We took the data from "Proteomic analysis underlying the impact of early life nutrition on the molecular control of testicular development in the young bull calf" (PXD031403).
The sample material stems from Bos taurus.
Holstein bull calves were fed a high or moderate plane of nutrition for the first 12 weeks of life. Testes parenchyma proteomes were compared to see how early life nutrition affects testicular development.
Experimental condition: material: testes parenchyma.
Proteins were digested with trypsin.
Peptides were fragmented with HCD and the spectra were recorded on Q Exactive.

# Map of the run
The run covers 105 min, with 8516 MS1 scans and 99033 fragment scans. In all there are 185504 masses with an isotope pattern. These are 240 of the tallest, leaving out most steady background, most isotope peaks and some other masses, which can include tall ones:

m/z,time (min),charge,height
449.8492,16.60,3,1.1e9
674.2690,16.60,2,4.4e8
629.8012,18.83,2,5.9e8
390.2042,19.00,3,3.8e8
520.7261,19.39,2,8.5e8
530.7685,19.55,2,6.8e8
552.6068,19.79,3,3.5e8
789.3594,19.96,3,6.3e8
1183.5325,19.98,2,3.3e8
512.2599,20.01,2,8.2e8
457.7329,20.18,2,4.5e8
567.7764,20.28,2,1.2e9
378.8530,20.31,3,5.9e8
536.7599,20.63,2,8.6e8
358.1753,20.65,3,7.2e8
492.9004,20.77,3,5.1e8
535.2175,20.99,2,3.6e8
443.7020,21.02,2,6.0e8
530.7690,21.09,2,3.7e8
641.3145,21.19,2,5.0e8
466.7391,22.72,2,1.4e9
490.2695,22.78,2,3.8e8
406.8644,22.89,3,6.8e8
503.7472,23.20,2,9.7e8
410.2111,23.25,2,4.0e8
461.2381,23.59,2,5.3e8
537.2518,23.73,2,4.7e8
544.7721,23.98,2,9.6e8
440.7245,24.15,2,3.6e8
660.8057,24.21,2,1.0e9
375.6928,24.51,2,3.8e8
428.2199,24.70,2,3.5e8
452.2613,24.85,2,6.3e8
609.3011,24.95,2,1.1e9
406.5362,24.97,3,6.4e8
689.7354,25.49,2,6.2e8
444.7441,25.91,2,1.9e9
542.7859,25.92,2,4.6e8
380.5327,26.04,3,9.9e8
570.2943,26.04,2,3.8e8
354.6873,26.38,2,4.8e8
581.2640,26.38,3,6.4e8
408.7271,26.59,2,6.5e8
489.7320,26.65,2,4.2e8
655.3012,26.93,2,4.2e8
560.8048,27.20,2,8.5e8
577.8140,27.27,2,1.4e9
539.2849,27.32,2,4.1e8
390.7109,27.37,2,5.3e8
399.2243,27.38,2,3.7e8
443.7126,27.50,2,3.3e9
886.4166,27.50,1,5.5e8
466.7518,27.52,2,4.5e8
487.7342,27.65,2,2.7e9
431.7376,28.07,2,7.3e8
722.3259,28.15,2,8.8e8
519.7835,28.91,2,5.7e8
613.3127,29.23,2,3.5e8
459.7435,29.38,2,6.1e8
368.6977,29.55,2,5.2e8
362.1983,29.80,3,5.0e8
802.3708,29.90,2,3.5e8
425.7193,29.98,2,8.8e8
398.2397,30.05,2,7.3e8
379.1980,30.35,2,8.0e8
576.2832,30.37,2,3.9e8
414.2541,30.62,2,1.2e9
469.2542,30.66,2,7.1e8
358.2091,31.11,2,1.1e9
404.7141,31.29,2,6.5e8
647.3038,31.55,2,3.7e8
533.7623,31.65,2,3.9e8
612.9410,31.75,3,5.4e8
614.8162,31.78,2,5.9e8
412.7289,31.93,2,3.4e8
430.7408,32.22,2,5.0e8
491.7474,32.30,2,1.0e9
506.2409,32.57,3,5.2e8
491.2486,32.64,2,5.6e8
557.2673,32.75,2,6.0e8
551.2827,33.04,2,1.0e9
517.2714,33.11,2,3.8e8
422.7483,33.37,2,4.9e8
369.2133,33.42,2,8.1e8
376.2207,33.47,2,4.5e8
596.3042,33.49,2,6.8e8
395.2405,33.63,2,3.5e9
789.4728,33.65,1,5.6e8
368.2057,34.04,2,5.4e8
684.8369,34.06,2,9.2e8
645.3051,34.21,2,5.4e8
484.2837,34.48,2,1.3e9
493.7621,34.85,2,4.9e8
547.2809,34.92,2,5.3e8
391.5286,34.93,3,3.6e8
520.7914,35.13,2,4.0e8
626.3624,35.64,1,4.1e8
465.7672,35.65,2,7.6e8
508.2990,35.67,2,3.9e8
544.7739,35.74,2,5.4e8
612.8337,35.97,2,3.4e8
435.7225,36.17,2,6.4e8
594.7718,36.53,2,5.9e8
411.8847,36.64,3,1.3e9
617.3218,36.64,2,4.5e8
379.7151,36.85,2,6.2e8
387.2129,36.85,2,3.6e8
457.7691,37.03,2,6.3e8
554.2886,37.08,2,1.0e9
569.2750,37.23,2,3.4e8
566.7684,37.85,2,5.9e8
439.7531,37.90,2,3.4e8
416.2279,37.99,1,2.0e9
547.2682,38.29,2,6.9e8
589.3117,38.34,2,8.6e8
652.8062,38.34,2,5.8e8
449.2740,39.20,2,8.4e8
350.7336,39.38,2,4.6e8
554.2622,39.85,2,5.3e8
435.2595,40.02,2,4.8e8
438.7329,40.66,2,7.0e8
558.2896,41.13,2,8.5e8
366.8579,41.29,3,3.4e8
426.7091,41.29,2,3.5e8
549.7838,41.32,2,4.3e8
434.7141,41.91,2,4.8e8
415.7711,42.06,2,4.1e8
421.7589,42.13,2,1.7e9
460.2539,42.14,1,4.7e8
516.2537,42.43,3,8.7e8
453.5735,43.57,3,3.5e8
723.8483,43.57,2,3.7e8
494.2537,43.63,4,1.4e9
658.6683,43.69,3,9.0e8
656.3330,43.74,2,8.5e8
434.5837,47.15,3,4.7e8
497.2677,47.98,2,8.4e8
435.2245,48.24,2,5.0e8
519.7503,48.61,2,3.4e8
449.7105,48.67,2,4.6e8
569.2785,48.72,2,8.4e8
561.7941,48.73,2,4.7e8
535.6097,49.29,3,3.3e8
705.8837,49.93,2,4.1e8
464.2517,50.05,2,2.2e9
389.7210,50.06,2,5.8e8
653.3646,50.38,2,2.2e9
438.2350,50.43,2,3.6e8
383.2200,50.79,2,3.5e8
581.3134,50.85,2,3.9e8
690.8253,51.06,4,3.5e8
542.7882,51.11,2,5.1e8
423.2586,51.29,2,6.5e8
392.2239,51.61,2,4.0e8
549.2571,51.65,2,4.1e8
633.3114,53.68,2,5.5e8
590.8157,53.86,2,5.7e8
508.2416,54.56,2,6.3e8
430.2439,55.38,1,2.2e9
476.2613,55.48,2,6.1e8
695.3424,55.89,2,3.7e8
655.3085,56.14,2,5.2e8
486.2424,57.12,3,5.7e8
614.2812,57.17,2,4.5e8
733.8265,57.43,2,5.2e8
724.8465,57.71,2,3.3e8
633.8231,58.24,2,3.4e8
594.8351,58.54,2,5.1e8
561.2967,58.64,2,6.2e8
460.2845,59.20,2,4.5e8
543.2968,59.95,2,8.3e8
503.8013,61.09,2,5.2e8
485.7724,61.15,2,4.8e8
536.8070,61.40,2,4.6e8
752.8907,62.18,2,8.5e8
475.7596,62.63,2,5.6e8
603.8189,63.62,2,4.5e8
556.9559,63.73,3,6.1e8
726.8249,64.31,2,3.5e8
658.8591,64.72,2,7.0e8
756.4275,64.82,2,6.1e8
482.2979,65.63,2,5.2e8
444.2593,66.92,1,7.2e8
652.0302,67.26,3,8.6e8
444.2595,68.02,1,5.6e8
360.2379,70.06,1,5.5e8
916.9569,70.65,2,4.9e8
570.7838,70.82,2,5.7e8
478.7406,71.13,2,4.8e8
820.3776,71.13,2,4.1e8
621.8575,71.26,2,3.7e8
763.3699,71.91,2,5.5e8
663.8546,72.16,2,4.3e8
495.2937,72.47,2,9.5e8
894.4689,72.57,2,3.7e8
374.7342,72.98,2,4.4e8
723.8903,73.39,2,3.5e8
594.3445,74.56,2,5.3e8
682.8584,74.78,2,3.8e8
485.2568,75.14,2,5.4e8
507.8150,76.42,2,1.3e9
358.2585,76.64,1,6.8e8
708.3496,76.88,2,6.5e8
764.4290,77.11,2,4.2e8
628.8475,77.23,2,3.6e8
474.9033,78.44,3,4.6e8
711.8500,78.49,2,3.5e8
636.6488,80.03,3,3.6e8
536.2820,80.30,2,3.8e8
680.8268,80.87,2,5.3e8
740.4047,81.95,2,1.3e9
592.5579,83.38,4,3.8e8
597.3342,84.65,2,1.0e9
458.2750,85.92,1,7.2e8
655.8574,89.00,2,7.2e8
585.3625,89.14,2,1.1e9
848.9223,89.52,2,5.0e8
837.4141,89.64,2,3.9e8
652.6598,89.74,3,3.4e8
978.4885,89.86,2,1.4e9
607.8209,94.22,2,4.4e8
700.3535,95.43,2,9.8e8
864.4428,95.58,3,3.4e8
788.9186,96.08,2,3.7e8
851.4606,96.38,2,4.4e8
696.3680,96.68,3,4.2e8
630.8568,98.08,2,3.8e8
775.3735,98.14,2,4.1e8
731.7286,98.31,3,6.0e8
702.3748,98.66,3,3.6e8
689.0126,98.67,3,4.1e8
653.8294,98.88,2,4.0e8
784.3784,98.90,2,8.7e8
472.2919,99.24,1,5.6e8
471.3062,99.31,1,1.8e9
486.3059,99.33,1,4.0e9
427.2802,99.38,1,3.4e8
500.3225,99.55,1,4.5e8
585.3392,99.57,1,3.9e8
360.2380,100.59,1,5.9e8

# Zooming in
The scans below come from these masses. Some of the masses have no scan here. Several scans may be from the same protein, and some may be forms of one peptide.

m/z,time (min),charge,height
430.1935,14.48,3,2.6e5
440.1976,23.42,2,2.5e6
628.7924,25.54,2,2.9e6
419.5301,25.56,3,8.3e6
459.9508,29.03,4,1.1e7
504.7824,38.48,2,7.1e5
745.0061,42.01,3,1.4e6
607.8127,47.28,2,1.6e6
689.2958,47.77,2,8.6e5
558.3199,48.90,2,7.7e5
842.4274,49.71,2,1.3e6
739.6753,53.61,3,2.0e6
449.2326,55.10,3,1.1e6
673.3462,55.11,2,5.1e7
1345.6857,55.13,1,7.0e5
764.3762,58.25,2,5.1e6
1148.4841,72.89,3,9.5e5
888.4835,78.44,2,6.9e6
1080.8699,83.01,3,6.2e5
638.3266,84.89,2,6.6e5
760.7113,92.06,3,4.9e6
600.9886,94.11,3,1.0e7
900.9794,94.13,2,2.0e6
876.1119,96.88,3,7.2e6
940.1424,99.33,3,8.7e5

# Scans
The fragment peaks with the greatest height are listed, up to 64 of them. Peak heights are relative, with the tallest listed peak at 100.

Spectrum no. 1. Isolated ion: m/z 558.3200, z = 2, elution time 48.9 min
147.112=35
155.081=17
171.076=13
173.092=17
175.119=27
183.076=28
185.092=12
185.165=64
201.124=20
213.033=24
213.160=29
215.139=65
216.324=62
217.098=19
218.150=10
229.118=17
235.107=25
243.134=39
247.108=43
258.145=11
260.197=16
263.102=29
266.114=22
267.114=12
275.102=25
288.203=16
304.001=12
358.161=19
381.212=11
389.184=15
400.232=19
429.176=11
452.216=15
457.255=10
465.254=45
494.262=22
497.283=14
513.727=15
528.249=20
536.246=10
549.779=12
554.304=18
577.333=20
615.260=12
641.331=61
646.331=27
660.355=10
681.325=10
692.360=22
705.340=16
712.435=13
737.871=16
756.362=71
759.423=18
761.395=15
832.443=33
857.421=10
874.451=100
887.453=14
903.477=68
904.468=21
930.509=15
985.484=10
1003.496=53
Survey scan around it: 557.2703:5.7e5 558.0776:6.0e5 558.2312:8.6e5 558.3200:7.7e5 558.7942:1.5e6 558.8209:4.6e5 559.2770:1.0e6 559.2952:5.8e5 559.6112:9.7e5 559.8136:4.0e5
Ions assigned: [(147.112, "y1 +K"), (660.355, "y6"), (761.395, "y7 +T"), (381.212, "y7(2+)"), (832.443, "y8 +A"), (903.477, "y9 +A"), (213.160, "b2 +LV"), (185.165, "a2")]
Proposed peptide: LVAATGELDVK
P(correct): 99%

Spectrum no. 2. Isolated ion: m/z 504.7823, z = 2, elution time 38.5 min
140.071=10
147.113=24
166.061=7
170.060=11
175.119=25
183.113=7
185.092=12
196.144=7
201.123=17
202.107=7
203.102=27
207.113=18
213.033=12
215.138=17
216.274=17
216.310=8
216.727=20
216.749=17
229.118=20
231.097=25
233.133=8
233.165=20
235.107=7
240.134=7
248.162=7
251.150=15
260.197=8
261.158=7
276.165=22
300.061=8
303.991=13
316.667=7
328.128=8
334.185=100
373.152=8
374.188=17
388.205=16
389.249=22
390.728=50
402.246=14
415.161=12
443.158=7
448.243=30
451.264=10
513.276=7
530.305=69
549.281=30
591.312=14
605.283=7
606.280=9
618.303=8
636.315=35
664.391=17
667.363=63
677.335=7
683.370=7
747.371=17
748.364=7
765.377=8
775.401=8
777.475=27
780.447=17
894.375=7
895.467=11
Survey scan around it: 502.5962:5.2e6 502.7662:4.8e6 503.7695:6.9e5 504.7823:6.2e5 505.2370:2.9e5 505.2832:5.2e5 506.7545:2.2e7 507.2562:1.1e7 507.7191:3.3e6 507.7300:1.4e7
Ions assigned: [(175.119, "y1 +R"), (402.246, "y3 +NL"), (530.305, "y4 +Q"), (667.363, "y5 +H"), (334.185, "y5(2+)"), (780.447, "y6 +I"), (390.728, "y6(2+)"), (895.467, "y7 +D"), (448.243, "y7(2+)"), (229.118, "b2 +LD"), (240.134, "b4(2+) +IH"), (513.276, "y4-17"), (201.123, "a2")]
Proposed peptide: LDIHQNLR
P(correct): 99%

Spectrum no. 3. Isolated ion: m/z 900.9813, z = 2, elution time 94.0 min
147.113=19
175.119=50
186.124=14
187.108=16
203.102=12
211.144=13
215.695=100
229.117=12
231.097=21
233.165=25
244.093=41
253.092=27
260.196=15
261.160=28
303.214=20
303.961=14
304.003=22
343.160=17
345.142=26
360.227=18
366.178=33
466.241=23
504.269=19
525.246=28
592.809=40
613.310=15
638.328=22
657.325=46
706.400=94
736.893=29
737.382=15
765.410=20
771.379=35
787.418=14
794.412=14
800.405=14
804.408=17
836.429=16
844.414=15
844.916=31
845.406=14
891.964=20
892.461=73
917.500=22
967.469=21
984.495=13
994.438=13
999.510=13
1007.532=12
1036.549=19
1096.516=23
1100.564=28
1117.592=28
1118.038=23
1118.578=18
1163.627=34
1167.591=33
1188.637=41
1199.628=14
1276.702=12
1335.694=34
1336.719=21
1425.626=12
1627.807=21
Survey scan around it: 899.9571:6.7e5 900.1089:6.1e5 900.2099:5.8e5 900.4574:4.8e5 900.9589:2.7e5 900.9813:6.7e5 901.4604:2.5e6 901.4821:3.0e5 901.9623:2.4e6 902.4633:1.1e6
Ions assigned: [(147.113, "y1 +K"), (260.196, "y2 +L"), (504.269, "y4 +DE"), (917.500, "y8"), (1117.592, "y10 +SL"), (1188.637, "y11 +A"), (1335.694, "y12 +F"), (736.893, "y13(2+) +H"), (787.418, "y14(2+) +T"), (466.241, "b4"), (613.310, "b5 +F"), (771.379, "b7 +AS"), (1100.564, "y10-17"), (891.964, "prec-18(2+)"), (892.461, "prec-17(2+)")]
Proposed peptide: NLTHFASLSQVVDELK
P(correct): 99%

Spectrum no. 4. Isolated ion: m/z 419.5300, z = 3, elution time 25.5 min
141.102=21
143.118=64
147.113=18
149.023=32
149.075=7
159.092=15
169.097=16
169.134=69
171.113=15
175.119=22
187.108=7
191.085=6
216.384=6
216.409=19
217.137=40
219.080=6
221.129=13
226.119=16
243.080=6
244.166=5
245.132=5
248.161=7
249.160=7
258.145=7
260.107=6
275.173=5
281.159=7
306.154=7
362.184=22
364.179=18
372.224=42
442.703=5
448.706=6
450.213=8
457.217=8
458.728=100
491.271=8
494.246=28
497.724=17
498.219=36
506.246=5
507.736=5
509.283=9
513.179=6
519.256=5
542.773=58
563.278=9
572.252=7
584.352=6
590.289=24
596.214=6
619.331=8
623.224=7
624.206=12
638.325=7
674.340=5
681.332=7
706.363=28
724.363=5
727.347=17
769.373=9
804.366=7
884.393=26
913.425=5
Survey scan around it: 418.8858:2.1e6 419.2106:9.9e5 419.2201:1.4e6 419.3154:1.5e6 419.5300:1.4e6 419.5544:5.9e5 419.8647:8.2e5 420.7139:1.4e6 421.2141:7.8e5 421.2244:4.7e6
Ions assigned: [(147.113, "y1 +K"), (275.173, "y2 +Q"), (372.224, "y3 +P"), (509.283, "y4 +H"), (638.325, "y5 +E"), (769.373, "y6 +M"), (884.393, "y7 +D"), (442.703, "y7(2+)"), (572.252, "y9(2+) +MQ"), (245.132, "b2 +LM"), (258.145, "y2-17"), (491.271, "y4-18"), (497.724, "y8-18(2+)"), (498.219, "y8-17(2+)"), (217.137, "a2"), (513.179, "internal-DMEH")]
Proposed peptide: LMQDMEHPQK
P(correct): 99%

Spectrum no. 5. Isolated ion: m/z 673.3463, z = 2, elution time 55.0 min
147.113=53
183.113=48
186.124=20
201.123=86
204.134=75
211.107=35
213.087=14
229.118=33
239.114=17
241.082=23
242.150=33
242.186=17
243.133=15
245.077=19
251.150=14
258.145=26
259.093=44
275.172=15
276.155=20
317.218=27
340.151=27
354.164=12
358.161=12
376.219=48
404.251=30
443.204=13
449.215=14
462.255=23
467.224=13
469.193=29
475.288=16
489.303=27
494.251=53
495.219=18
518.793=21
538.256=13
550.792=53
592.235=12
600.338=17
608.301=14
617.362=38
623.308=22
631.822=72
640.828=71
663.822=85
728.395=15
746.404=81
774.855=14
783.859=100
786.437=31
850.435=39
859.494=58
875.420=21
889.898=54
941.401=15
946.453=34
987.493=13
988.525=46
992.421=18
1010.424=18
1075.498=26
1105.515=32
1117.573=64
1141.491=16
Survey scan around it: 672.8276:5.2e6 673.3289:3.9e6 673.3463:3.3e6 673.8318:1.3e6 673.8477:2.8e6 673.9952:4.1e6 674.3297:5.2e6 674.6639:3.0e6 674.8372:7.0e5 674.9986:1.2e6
Ions assigned: [(147.113, "y1 +K"), (275.172, "y2 +Q"), (376.219, "y3 +T"), (489.303, "y4 +L"), (617.362, "y5 +Q"), (746.404, "y6 +E"), (859.494, "y7 +L"), (988.525, "y8 +E"), (1117.573, "y9 +E"), (229.118, "b2 +EV"), (358.161, "b3 +E"), (258.145, "y2-17"), (600.338, "y5-17"), (728.395, "y6-18"), (211.107, "b2-18"), (340.151, "b3-18"), (469.193, "b4-18"), (201.123, "a2")]
Proposed peptide: EVEELEQLTQK
P(correct): 99%
Probable second peptide in the scan: EDLHDM[Oxidation]LASLGK [z=2] - y2 204.134, b2 245.077, y3 317.218, y4 404.251, y5 475.288, b4 495.219, y8 850.435, b8 941.401, y9 987.493

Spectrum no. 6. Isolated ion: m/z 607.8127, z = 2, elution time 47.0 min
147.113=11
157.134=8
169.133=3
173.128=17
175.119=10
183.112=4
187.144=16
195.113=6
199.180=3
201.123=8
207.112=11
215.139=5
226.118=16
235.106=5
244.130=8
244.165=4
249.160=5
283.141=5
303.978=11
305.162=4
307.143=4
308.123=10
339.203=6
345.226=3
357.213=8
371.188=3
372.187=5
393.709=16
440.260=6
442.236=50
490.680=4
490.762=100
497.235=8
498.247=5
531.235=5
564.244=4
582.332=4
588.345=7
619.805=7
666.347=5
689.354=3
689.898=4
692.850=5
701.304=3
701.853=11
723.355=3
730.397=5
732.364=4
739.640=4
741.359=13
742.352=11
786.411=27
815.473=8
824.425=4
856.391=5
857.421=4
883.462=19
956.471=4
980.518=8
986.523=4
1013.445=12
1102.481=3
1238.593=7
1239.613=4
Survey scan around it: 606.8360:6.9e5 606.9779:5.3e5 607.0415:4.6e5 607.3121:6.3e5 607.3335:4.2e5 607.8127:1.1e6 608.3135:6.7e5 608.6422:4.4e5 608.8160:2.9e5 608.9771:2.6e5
Ions assigned: [(175.119, "y1 +R"), (345.226, "y3 +GL"), (689.354, "y7"), (786.411, "y8 +P"), (393.709, "y8(2+)"), (883.462, "y9 +P"), (442.236, "y9(2+)"), (980.518, "y10 +P"), (490.762, "y10(2+)"), (235.106, "b2 +SF"), (741.359, "b8"), (723.355, "b8-18"), (207.112, "a2"), (195.113, "internal-PP")]
Proposed peptide: SFPPPGSAEGLR
P(correct): 99%

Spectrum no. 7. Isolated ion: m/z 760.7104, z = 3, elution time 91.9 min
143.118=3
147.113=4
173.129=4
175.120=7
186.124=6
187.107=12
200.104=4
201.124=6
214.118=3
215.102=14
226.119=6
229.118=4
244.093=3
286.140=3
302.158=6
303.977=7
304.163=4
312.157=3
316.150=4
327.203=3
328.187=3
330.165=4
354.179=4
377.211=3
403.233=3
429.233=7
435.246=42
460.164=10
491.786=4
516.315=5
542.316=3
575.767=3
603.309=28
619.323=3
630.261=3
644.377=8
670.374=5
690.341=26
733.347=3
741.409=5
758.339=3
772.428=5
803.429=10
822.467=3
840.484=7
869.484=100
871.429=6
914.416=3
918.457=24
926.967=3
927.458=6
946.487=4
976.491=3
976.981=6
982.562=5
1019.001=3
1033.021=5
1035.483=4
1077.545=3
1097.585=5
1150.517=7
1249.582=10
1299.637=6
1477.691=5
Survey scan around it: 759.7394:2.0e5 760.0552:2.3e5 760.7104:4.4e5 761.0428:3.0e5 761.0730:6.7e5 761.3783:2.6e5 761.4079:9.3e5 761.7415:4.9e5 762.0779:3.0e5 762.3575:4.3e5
Ions assigned: [(175.120, "y1 +R"), (377.211, "y3 +TT"), (603.309, "y5 +PE"), (302.158, "y5(2+)"), (690.341, "y6 +S"), (803.429, "y7 +L"), (918.457, "y8 +D"), (976.981, "y18(2+)"), (215.102, "b2 +DV"), (328.187, "b3 +L"), (946.487, "b9"), (1077.545, "b10 +M"), (1249.582, "b12 +DG"), (1477.691, "b14 +ID"), (330.165, "b6-18(2+)"), (187.107, "a2"), (286.140, "internal-DGI"), (316.150, "internal-DLS"), (429.233, "internal-IDLS"), (619.323, "internal-PDHVGI")]
Proposed peptide: DVLPDHVGIMDGIDLSPETTR
P(correct): 99%

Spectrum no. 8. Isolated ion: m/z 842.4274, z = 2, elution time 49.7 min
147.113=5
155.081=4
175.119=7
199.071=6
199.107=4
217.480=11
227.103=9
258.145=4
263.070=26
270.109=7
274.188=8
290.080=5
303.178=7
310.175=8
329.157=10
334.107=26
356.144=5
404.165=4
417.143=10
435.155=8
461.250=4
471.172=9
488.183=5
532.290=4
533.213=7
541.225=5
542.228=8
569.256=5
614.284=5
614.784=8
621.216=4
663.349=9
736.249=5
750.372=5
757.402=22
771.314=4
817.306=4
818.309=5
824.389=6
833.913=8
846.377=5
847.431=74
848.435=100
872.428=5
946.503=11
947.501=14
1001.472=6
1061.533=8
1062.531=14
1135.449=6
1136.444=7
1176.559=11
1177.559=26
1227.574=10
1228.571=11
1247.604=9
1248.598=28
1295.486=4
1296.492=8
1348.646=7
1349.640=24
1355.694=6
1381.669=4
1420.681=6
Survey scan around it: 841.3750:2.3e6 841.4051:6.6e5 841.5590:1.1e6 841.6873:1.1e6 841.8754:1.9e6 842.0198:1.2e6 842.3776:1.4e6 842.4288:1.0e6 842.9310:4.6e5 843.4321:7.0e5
Ions assigned: [(175.119, "y1 +R"), (303.178, "y2 +Q"), (1355.694, "y12"), (329.157, "b3 +RGD"), (1381.669, "b13"), (833.913, "prec-17(2+)")]
Proposed peptide: RGDFPEAAPLTPEQR
P(correct): 60%

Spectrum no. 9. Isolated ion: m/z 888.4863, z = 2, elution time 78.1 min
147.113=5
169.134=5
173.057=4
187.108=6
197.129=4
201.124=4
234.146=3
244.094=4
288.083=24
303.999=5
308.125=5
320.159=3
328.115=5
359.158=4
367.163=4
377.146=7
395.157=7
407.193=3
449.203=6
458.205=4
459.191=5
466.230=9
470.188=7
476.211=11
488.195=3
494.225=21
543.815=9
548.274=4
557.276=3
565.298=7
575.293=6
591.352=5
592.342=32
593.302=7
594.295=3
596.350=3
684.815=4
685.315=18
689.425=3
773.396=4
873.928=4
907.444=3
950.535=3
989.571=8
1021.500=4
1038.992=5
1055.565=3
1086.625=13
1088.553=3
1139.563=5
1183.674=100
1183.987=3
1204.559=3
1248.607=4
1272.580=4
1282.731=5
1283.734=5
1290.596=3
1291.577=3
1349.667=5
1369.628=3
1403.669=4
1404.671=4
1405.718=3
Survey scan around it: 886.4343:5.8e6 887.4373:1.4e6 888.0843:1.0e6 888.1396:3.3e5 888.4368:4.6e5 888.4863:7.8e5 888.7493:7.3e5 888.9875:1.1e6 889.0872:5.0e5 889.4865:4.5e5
Ions assigned: [(147.113, "y1 +K"), (234.146, "y2 +S"), (591.352, "y5 +PFI"), (989.571, "y9"), (1086.625, "y10 +P"), (543.815, "y10(2+)"), (1183.674, "y11 +P"), (592.342, "y11(2+)"), (187.108, "b2 +VS"), (494.225, "b5 +SGY"), (593.302, "b6 +V"), (476.211, "b5-18"), (466.230, "a5"), (565.298, "a6"), (169.134, "internal-VP-28"), (197.129, "internal-VP"), (201.124, "internal-VT"), (308.125, "internal-SGY"), (320.159, "internal-GYV"), (395.157, "internal-SSGY"), (407.193, "internal-SGYV")]
Proposed peptide: VSSGYVPPPVTTPFISK
P(correct): 99%

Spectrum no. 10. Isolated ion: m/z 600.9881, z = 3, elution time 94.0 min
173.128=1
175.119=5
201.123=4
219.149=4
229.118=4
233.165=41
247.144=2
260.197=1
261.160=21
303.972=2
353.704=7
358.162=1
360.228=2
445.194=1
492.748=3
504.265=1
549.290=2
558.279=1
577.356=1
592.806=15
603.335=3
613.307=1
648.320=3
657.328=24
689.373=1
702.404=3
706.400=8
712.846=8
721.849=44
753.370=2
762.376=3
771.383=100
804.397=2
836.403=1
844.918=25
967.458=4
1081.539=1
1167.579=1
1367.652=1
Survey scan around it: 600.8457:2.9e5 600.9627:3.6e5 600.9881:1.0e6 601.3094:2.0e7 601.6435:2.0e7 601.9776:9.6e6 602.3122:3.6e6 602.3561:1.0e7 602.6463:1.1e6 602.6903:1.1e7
The same neutral mass as scan 3, in a different charge state and at about the same time. The peaks in common include that scan's b5, b7, y2 and y4.
Ions assigned: [(260.197, "y2 +LK"), (504.265, "y4 +DE"), (603.335, "y5 +V"), (702.404, "y6 +V"), (613.307, "b5"), (771.383, "b7 +AS"), (753.370, "b7-18"), (1081.539, "b10-18"), (762.376, "b14-18(2+)"), (358.162, "internal-DEL")]
Proposed peptide: NLTHFASLSQVVDELK
P(correct): 90%

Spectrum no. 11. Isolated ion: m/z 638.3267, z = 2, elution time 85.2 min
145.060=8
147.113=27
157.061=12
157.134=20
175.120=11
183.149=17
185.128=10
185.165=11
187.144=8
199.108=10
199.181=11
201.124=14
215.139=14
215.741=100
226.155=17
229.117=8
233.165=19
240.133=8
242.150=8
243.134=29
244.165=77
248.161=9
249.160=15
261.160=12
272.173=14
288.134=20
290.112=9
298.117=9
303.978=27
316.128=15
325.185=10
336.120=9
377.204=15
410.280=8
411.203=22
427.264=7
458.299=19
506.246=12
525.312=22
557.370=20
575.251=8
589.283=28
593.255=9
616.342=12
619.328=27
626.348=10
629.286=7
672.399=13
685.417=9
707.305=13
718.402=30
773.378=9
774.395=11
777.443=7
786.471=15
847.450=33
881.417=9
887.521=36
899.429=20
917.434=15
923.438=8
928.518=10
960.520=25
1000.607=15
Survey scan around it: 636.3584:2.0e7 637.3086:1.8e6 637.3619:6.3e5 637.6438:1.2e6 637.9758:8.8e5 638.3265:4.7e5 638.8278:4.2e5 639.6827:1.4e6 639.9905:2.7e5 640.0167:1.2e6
Ions assigned: [(147.113, "y1 +K"), (248.161, "y2 +T"), (377.204, "y3 +E"), (506.246, "y4 +E"), (619.328, "y5 +L"), (718.402, "y6 +V"), (847.450, "y7 +E"), (960.520, "y8 +L"), (316.128, "b2 +EW"), (298.117, "b2-18"), (411.203, "b3-18"), (288.134, "a2")]
Proposed peptide: EWLEVLEETK
P(correct): 99%

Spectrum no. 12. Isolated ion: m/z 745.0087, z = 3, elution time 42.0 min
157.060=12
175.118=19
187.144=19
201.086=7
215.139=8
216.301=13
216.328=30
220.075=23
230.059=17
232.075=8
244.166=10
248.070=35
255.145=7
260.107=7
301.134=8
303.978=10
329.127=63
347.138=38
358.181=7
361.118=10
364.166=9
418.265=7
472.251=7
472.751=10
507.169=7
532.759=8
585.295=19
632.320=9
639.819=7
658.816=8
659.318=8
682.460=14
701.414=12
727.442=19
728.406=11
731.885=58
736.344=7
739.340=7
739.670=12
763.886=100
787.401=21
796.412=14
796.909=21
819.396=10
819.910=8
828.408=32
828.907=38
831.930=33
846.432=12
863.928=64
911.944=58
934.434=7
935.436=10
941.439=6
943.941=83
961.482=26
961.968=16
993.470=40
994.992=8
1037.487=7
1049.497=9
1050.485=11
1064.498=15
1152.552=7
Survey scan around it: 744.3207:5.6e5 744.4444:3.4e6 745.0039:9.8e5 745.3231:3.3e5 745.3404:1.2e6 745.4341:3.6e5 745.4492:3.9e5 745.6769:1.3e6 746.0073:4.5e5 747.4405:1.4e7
Ions assigned: [(175.118, "y1 +R"), (846.432, "y7"), (472.251, "y8(2+) +P"), (585.295, "y10(2+) +PE"), (658.816, "y11(2+) +M[Oxidation]"), (763.886, "y13(2+) +PI"), (828.408, "y14(2+) +E"), (863.928, "y15(2+) +A"), (943.941, "y16(2+) +C[Carbamidomethyl]"), (993.470, "y17(2+) +V"), (248.070, "b2 +C[Carbamidomethyl]S"), (347.138, "b3 +V"), (507.169, "b4 +C[Carbamidomethyl]"), (1152.552, "y10-17"), (731.885, "y13-64(2+)"), (796.412, "y14-64(2+)"), (819.396, "y14-18(2+)"), (831.930, "y15-64(2+)"), (911.944, "y16-64(2+)"), (935.436, "y16-17(2+)"), (230.059, "b2-18"), (329.127, "b3-18"), (220.075, "a2"), (739.340, "prec-17(3+)"), (201.086, "internal-AE"), (232.075, "internal-C[Carbamidomethyl]A"), (260.107, "internal-VC[Carbamidomethyl]"), (358.181, "internal-PIM[Oxidation]"), (361.118, "internal-C[Carbamidomethyl]AE"), (659.318, "y11(2+)+i"), (739.670, "prec-17(3+)+i"), (796.909, "y14-64(2+)+i"), (828.907, "y14(2+)+i")]
Proposed peptide: C[Carbamidomethyl]SVC[Carbamidomethyl]AEPIM[Oxidation]PEPGREETVR
P(correct): 99%

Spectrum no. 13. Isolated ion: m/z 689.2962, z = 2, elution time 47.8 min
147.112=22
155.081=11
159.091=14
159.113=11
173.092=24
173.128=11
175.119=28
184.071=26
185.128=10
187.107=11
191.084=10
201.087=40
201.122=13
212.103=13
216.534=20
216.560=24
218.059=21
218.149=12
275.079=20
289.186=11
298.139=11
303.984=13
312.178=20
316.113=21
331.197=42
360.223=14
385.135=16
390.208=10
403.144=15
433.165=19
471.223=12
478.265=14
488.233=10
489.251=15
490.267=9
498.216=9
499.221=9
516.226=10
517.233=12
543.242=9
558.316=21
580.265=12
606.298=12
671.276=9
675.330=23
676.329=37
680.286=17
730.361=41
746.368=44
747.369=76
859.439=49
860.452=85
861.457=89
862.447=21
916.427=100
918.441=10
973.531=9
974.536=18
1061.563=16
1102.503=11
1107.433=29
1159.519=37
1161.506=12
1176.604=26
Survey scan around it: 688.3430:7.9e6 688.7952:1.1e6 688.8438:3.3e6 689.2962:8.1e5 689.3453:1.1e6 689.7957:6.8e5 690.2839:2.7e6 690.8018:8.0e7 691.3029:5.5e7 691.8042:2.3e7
Ions assigned: [(175.119, "y1 +R"), (312.178, "y2 +H"), (558.316, "y4 +FV"), (730.361, "y6 +GD"), (916.427, "y8 +GE"), (1102.503, "y9 +W"), (1159.519, "y10 +G"), (580.265, "y10(2+)"), (218.059, "b2 +GC[Carbamidomethyl]"), (275.079, "b3 +G"), (543.242, "y9-17(2+)"), (680.286, "prec-17(2+)"), (159.091, "imm(W)")]
Proposed peptide: GC[Carbamidomethyl]GWGEGDFVHR picked at isotope +1
P(correct): 99%

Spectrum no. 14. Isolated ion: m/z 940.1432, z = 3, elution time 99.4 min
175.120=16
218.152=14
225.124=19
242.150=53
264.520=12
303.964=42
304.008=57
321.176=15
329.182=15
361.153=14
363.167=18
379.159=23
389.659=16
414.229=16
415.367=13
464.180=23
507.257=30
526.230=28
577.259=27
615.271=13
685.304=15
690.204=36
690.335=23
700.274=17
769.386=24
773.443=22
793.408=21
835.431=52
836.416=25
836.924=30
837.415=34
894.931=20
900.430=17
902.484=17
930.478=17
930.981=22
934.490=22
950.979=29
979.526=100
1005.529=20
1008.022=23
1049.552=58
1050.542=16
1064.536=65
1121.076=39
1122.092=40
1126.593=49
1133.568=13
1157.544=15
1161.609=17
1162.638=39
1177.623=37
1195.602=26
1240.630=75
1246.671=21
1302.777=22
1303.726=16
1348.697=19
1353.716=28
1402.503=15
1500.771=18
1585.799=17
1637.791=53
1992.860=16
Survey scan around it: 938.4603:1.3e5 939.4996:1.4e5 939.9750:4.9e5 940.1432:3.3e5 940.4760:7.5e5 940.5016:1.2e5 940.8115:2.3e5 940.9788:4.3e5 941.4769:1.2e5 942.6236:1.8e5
Ions assigned: nothing assigned
Proposed peptide: no peptide assigned
Seems to contain ions of: YSQFINFPIYVWSSK [z=2] - y3 321.176, b3 379.159, y4 507.257, b4 526.230, y6 769.386, b7 900.430, y8 979.526, y9 1126.593, y10 1240.630, y11 1353.716

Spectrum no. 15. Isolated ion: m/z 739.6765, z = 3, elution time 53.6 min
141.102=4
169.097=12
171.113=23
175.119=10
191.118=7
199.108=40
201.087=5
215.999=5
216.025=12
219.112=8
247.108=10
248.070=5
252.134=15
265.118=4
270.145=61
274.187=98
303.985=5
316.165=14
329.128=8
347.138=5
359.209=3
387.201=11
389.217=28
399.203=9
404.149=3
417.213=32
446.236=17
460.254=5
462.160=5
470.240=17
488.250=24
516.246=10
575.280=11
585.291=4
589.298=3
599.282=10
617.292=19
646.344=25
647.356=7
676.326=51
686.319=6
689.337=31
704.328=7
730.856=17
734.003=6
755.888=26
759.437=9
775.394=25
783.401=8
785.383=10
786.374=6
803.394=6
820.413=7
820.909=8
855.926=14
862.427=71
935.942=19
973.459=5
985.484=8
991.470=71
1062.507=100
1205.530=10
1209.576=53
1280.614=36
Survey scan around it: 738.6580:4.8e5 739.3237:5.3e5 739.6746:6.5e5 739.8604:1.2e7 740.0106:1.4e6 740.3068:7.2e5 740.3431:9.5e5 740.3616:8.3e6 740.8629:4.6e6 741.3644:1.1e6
Relative to scan 12, this peptide measures about 16.00 Da lighter. Shared peaks include scan 12's b2, b3 and y1. Moved by the same mass, divided by the ion's charge: that scan's y13(2+) to 755.888, y14(2+) to 820.413, y15(2+) to 855.926, y16(2+) to 935.942, y17(2+) to 985.484.
Ions assigned: [(175.119, "y1 +R"), (274.187, "y2 +V"), (755.888, "y13(2+)"), (820.413, "y14(2+) +E"), (855.926, "y15(2+) +A"), (935.942, "y16(2+) +C[Carbamidomethyl]"), (985.484, "y17(2+) +V"), (248.070, "b2 +C[Carbamidomethyl]S"), (347.138, "b3 +V"), (329.128, "b3-18"), (734.003, "prec-17(3+)"), (820.909, "y14(2+)+i")]
Proposed peptide: C[Carbamidomethyl]SVC[Carbamidomethyl]AEPIMPEPGREETVR
P(correct): 90%
Probable second peptide in the scan: TPAFAESVTEGDVR [z=2] - b2 199.108, b3 270.145, b4 417.213, y4 446.236, b5 488.250, y5 575.280, b6 617.292, y6 676.326, b7 704.328, y7 775.394, b8 803.394, y8 862.427, y9 991.470, y10 1062.507, b12 1205.530, y11 1209.576, y12 1280.614

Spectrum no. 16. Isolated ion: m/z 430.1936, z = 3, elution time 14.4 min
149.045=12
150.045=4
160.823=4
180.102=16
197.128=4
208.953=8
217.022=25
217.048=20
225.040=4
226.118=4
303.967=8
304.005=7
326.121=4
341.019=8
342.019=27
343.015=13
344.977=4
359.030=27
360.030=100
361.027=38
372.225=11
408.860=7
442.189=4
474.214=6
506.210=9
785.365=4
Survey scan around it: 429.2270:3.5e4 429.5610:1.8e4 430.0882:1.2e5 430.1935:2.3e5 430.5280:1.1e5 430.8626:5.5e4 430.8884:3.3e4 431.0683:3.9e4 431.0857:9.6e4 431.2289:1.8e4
Ions assigned: [(372.225, "y3 +PQK"), (785.365, "y6 +M[Oxidation]EH"), (442.189, "y7-17(2+)"), (506.210, "y8-17(2+)"), (197.128, "b2-64"), (408.860, "prec-64(3+)")]
Proposed peptide: LM[Oxidation]QDM[Oxidation]EHPQK
P(correct): 60%

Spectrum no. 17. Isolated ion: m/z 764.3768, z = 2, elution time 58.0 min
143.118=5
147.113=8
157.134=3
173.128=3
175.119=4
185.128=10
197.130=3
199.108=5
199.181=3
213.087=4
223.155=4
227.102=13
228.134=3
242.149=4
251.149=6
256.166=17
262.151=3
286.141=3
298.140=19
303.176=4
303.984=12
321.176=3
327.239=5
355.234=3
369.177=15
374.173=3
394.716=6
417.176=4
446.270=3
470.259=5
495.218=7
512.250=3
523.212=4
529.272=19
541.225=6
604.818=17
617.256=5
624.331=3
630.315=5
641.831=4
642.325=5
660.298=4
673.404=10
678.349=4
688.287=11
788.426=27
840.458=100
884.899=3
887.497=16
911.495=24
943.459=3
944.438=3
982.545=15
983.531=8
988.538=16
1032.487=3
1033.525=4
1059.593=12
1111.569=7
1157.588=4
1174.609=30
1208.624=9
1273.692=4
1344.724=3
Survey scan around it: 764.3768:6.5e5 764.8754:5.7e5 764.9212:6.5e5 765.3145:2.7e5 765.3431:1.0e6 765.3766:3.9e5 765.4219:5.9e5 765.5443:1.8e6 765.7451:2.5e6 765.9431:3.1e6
Ions assigned: [(175.119, "y1 +R"), (303.176, "y2 +Q"), (529.272, "y4 +PE"), (630.315, "y5 +T"), (840.458, "y7 +PL"), (911.495, "y8 +A"), (982.545, "y9 +A"), (1111.569, "y10 +E"), (1208.624, "y11 +P"), (604.818, "y11(2+)"), (678.349, "y12(2+) +F"), (417.176, "b4"), (617.256, "b6 +EA"), (688.287, "b7 +A"), (512.250, "y4-17"), (660.298, "a7"), (298.140, "internal-PEA"), (369.177, "internal-PEAA"), (374.173, "internal-FPE")]
Proposed peptide: GDFPEAAPLTPEQR
P(correct): 99%

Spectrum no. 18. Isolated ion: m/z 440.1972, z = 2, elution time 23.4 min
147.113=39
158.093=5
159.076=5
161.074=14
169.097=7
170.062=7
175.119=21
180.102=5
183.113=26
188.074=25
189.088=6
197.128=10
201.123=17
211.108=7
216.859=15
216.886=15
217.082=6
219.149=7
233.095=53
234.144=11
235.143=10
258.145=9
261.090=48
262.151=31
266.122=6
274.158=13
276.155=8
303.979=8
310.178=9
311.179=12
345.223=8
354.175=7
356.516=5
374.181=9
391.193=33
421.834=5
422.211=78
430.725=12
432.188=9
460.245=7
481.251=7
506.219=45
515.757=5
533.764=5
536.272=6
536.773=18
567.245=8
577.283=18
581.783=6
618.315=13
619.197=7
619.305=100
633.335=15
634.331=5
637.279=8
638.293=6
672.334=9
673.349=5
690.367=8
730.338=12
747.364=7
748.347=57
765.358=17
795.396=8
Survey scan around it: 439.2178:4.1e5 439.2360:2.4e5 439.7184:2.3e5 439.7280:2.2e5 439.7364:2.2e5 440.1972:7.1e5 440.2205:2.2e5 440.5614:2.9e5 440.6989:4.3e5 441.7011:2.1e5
Ions assigned: [(175.119, "y1 +R"), (262.151, "y2 +S"), (391.193, "y3 +E"), (506.219, "y4 +D"), (619.305, "y5 +I"), (748.347, "y6 +E"), (261.090, "b2 +ME"), (158.093, "y1-17"), (730.338, "y6-18"), (233.095, "a2"), (189.088, "internal-ES-28"), (217.082, "internal-ES")]
Proposed peptide: MEIDESR
P(correct): 99%

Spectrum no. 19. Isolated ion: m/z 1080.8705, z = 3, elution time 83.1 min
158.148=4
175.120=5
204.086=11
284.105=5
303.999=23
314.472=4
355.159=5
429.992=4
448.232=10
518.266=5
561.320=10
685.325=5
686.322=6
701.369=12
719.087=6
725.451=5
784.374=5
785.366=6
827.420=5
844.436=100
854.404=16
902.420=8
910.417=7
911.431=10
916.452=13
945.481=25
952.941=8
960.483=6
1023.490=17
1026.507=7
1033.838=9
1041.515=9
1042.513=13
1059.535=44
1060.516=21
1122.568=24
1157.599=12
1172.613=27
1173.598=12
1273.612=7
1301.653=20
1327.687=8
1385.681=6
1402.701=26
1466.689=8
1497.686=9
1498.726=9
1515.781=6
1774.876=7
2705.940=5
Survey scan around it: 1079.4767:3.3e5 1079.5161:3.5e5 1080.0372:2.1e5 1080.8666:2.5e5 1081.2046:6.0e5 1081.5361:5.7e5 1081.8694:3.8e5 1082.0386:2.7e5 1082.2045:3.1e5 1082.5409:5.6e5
Ions assigned: [(175.120, "y1 +R"), (448.232, "y3 +C[Carbamidomethyl]I"), (561.320, "y4 +L"), (844.436, "y7 +PGE"), (945.481, "y8 +T"), (1059.535, "y9 +N"), (1172.613, "y10 +L"), (1301.653, "y11 +E"), (1402.701, "y12 +T"), (1515.781, "y13 +L"), (1774.876, "y16 +TGT"), (910.417, "b8"), (1023.490, "b9 +I"), (1122.568, "b10 +V"), (1466.689, "b13 +NTE"), (784.374, "b14(2+) +T"), (827.420, "y7-17"), (1041.515, "y9-18"), (1042.513, "y9-17"), (1385.681, "y12-17"), (1157.599, "y21-17(2+)"), (854.404, "b16-18(2+)"), (911.431, "b17-17(2+)")]
Proposed peptide: VM[Oxidation]PHTEAQIVNTETGTLTELNTPGELC[Carbamidomethyl]IR
P(correct): 99%

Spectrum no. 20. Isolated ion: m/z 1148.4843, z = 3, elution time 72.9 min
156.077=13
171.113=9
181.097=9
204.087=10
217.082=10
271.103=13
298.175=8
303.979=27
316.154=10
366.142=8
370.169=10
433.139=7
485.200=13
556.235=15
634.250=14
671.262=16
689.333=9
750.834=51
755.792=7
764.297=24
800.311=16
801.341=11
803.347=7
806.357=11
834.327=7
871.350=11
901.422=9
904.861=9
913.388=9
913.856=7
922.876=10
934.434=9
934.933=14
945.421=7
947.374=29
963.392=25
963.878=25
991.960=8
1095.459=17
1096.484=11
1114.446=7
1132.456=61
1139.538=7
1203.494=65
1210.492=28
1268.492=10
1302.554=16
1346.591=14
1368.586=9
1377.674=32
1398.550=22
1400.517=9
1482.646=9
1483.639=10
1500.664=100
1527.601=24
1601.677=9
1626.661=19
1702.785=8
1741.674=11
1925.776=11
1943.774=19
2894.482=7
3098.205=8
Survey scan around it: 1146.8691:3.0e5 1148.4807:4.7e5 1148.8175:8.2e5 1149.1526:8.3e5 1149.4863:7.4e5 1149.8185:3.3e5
Ions assigned: [(156.077, "y1 +H"), (271.103, "y2 +D"), (370.169, "y3 +V"), (485.200, "y4 +D"), (556.235, "y5 +A"), (671.262, "y6 +D"), (800.311, "y7 +E"), (947.374, "y8 +F"), (1132.456, "y10 +GQ"), (1203.494, "y11 +A"), (1302.554, "y12 +V"), (1500.664, "y14 +PT"), (750.834, "y14(2+)"), (1601.677, "y15 +T"), (1702.785, "y16 +T"), (803.347, "b7"), (1095.459, "b9 +YE"), (1210.492, "b10 +D"), (634.250, "b11(2+) +G"), (1398.550, "b12 +M"), (1527.601, "b13 +E"), (764.297, "b13(2+)"), (1626.661, "b14 +V"), (1741.674, "b15 +D"), (871.350, "b15(2+)"), (1943.774, "b17 +TT"), (1114.446, "y10-18"), (1482.646, "y14-18"), (1483.639, "y14-17"), (755.792, "b13-17(2+)"), (1925.776, "b17-18"), (963.392, "b17-18(2+)"), (963.878, "b17-17(2+)"), (171.113, "internal-VA"), (217.082, "internal-DT"), (298.175, "internal-PTV"), (433.139, "internal-EDGM")]
Proposed peptide: TEDSVRDYEDGMEVDTTPTVAGQFEDADVDH
P(correct): 99%

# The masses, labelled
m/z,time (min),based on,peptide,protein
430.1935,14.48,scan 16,LM[Oxidation]QDM[Oxidation]EHPQK (uncertain),"ZYX, if the peptide is right"
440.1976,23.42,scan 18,MEIDESR,EPM2AIP1
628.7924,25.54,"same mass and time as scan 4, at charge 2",LMQDMEHPQK,ZYX
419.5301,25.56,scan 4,LMQDMEHPQK,ZYX
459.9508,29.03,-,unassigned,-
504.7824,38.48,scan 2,LDIHQNLR,EPM2AIP1
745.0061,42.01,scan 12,C[Carbamidomethyl]SVC[Carbamidomethyl]AEPIM[Oxidation]PEPGREETVR,ZYX
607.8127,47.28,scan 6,SFPPPGSAEGLR,CLNS1A
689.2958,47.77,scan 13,GC[Carbamidomethyl]GWGEGDFVHR picked at isotope +1,EPM2AIP1
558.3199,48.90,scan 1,LVAATGELDVK,EPM2AIP1
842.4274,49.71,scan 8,RGDFPEAAPLTPEQR (uncertain),"EPM2AIP1, if the peptide is right"
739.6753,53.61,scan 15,C[Carbamidomethyl]SVC[Carbamidomethyl]AEPIMPEPGREETVR,ZYX
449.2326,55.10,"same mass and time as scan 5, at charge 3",EVEELEQLTQK,ZYX
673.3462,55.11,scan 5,EVEELEQLTQK,ZYX
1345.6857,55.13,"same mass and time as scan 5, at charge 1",EVEELEQLTQK,ZYX
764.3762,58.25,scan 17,GDFPEAAPLTPEQR,EPM2AIP1
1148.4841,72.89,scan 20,TEDSVRDYEDGMEVDTTPTVAGQFEDADVDH,CLNS1A
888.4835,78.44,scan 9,VSSGYVPPPVTTPFISK,ZYX
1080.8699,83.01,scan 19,VM[Oxidation]PHTEAQIVNTETGTLTELNTPGELC[Carbamidomethyl]IR,ACSF2
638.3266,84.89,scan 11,EWLEVLEETK,EXOC8
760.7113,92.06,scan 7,DVLPDHVGIMDGIDLSPETTR,EPM2AIP1
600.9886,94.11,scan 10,NLTHFASLSQVVDELK,EPM2AIP1
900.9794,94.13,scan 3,NLTHFASLSQVVDELK,EPM2AIP1
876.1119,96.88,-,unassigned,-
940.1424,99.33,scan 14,unassigned,-

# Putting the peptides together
- Scans 1, 2, 3, 7, 10, 13, 17 and 18: 7 peptides of EPM2A interacting protein 1 (EPM2AIP1, A0AAA9T2N9). These scans cover residues 10-16, 45-55, 84-97, 113-124, 132-152, 156-163 and 431-446 of its 608 residues. Scan 8 may belong here too.
- Scans 4, 5, 9, 12 and 15: 4 peptides of Zyxin (ZYX, F6PUM3). These scans cover residues 219-235, 397-417 and 546-564 of its 612 residues. Scan 16 may belong here too.
- Scans 6 and 20: 2 peptides of Methylosome subunit pICln (CLNS1A, Q1LZ90). These scans cover residues 6-17 and 207-237 of its 237 residues.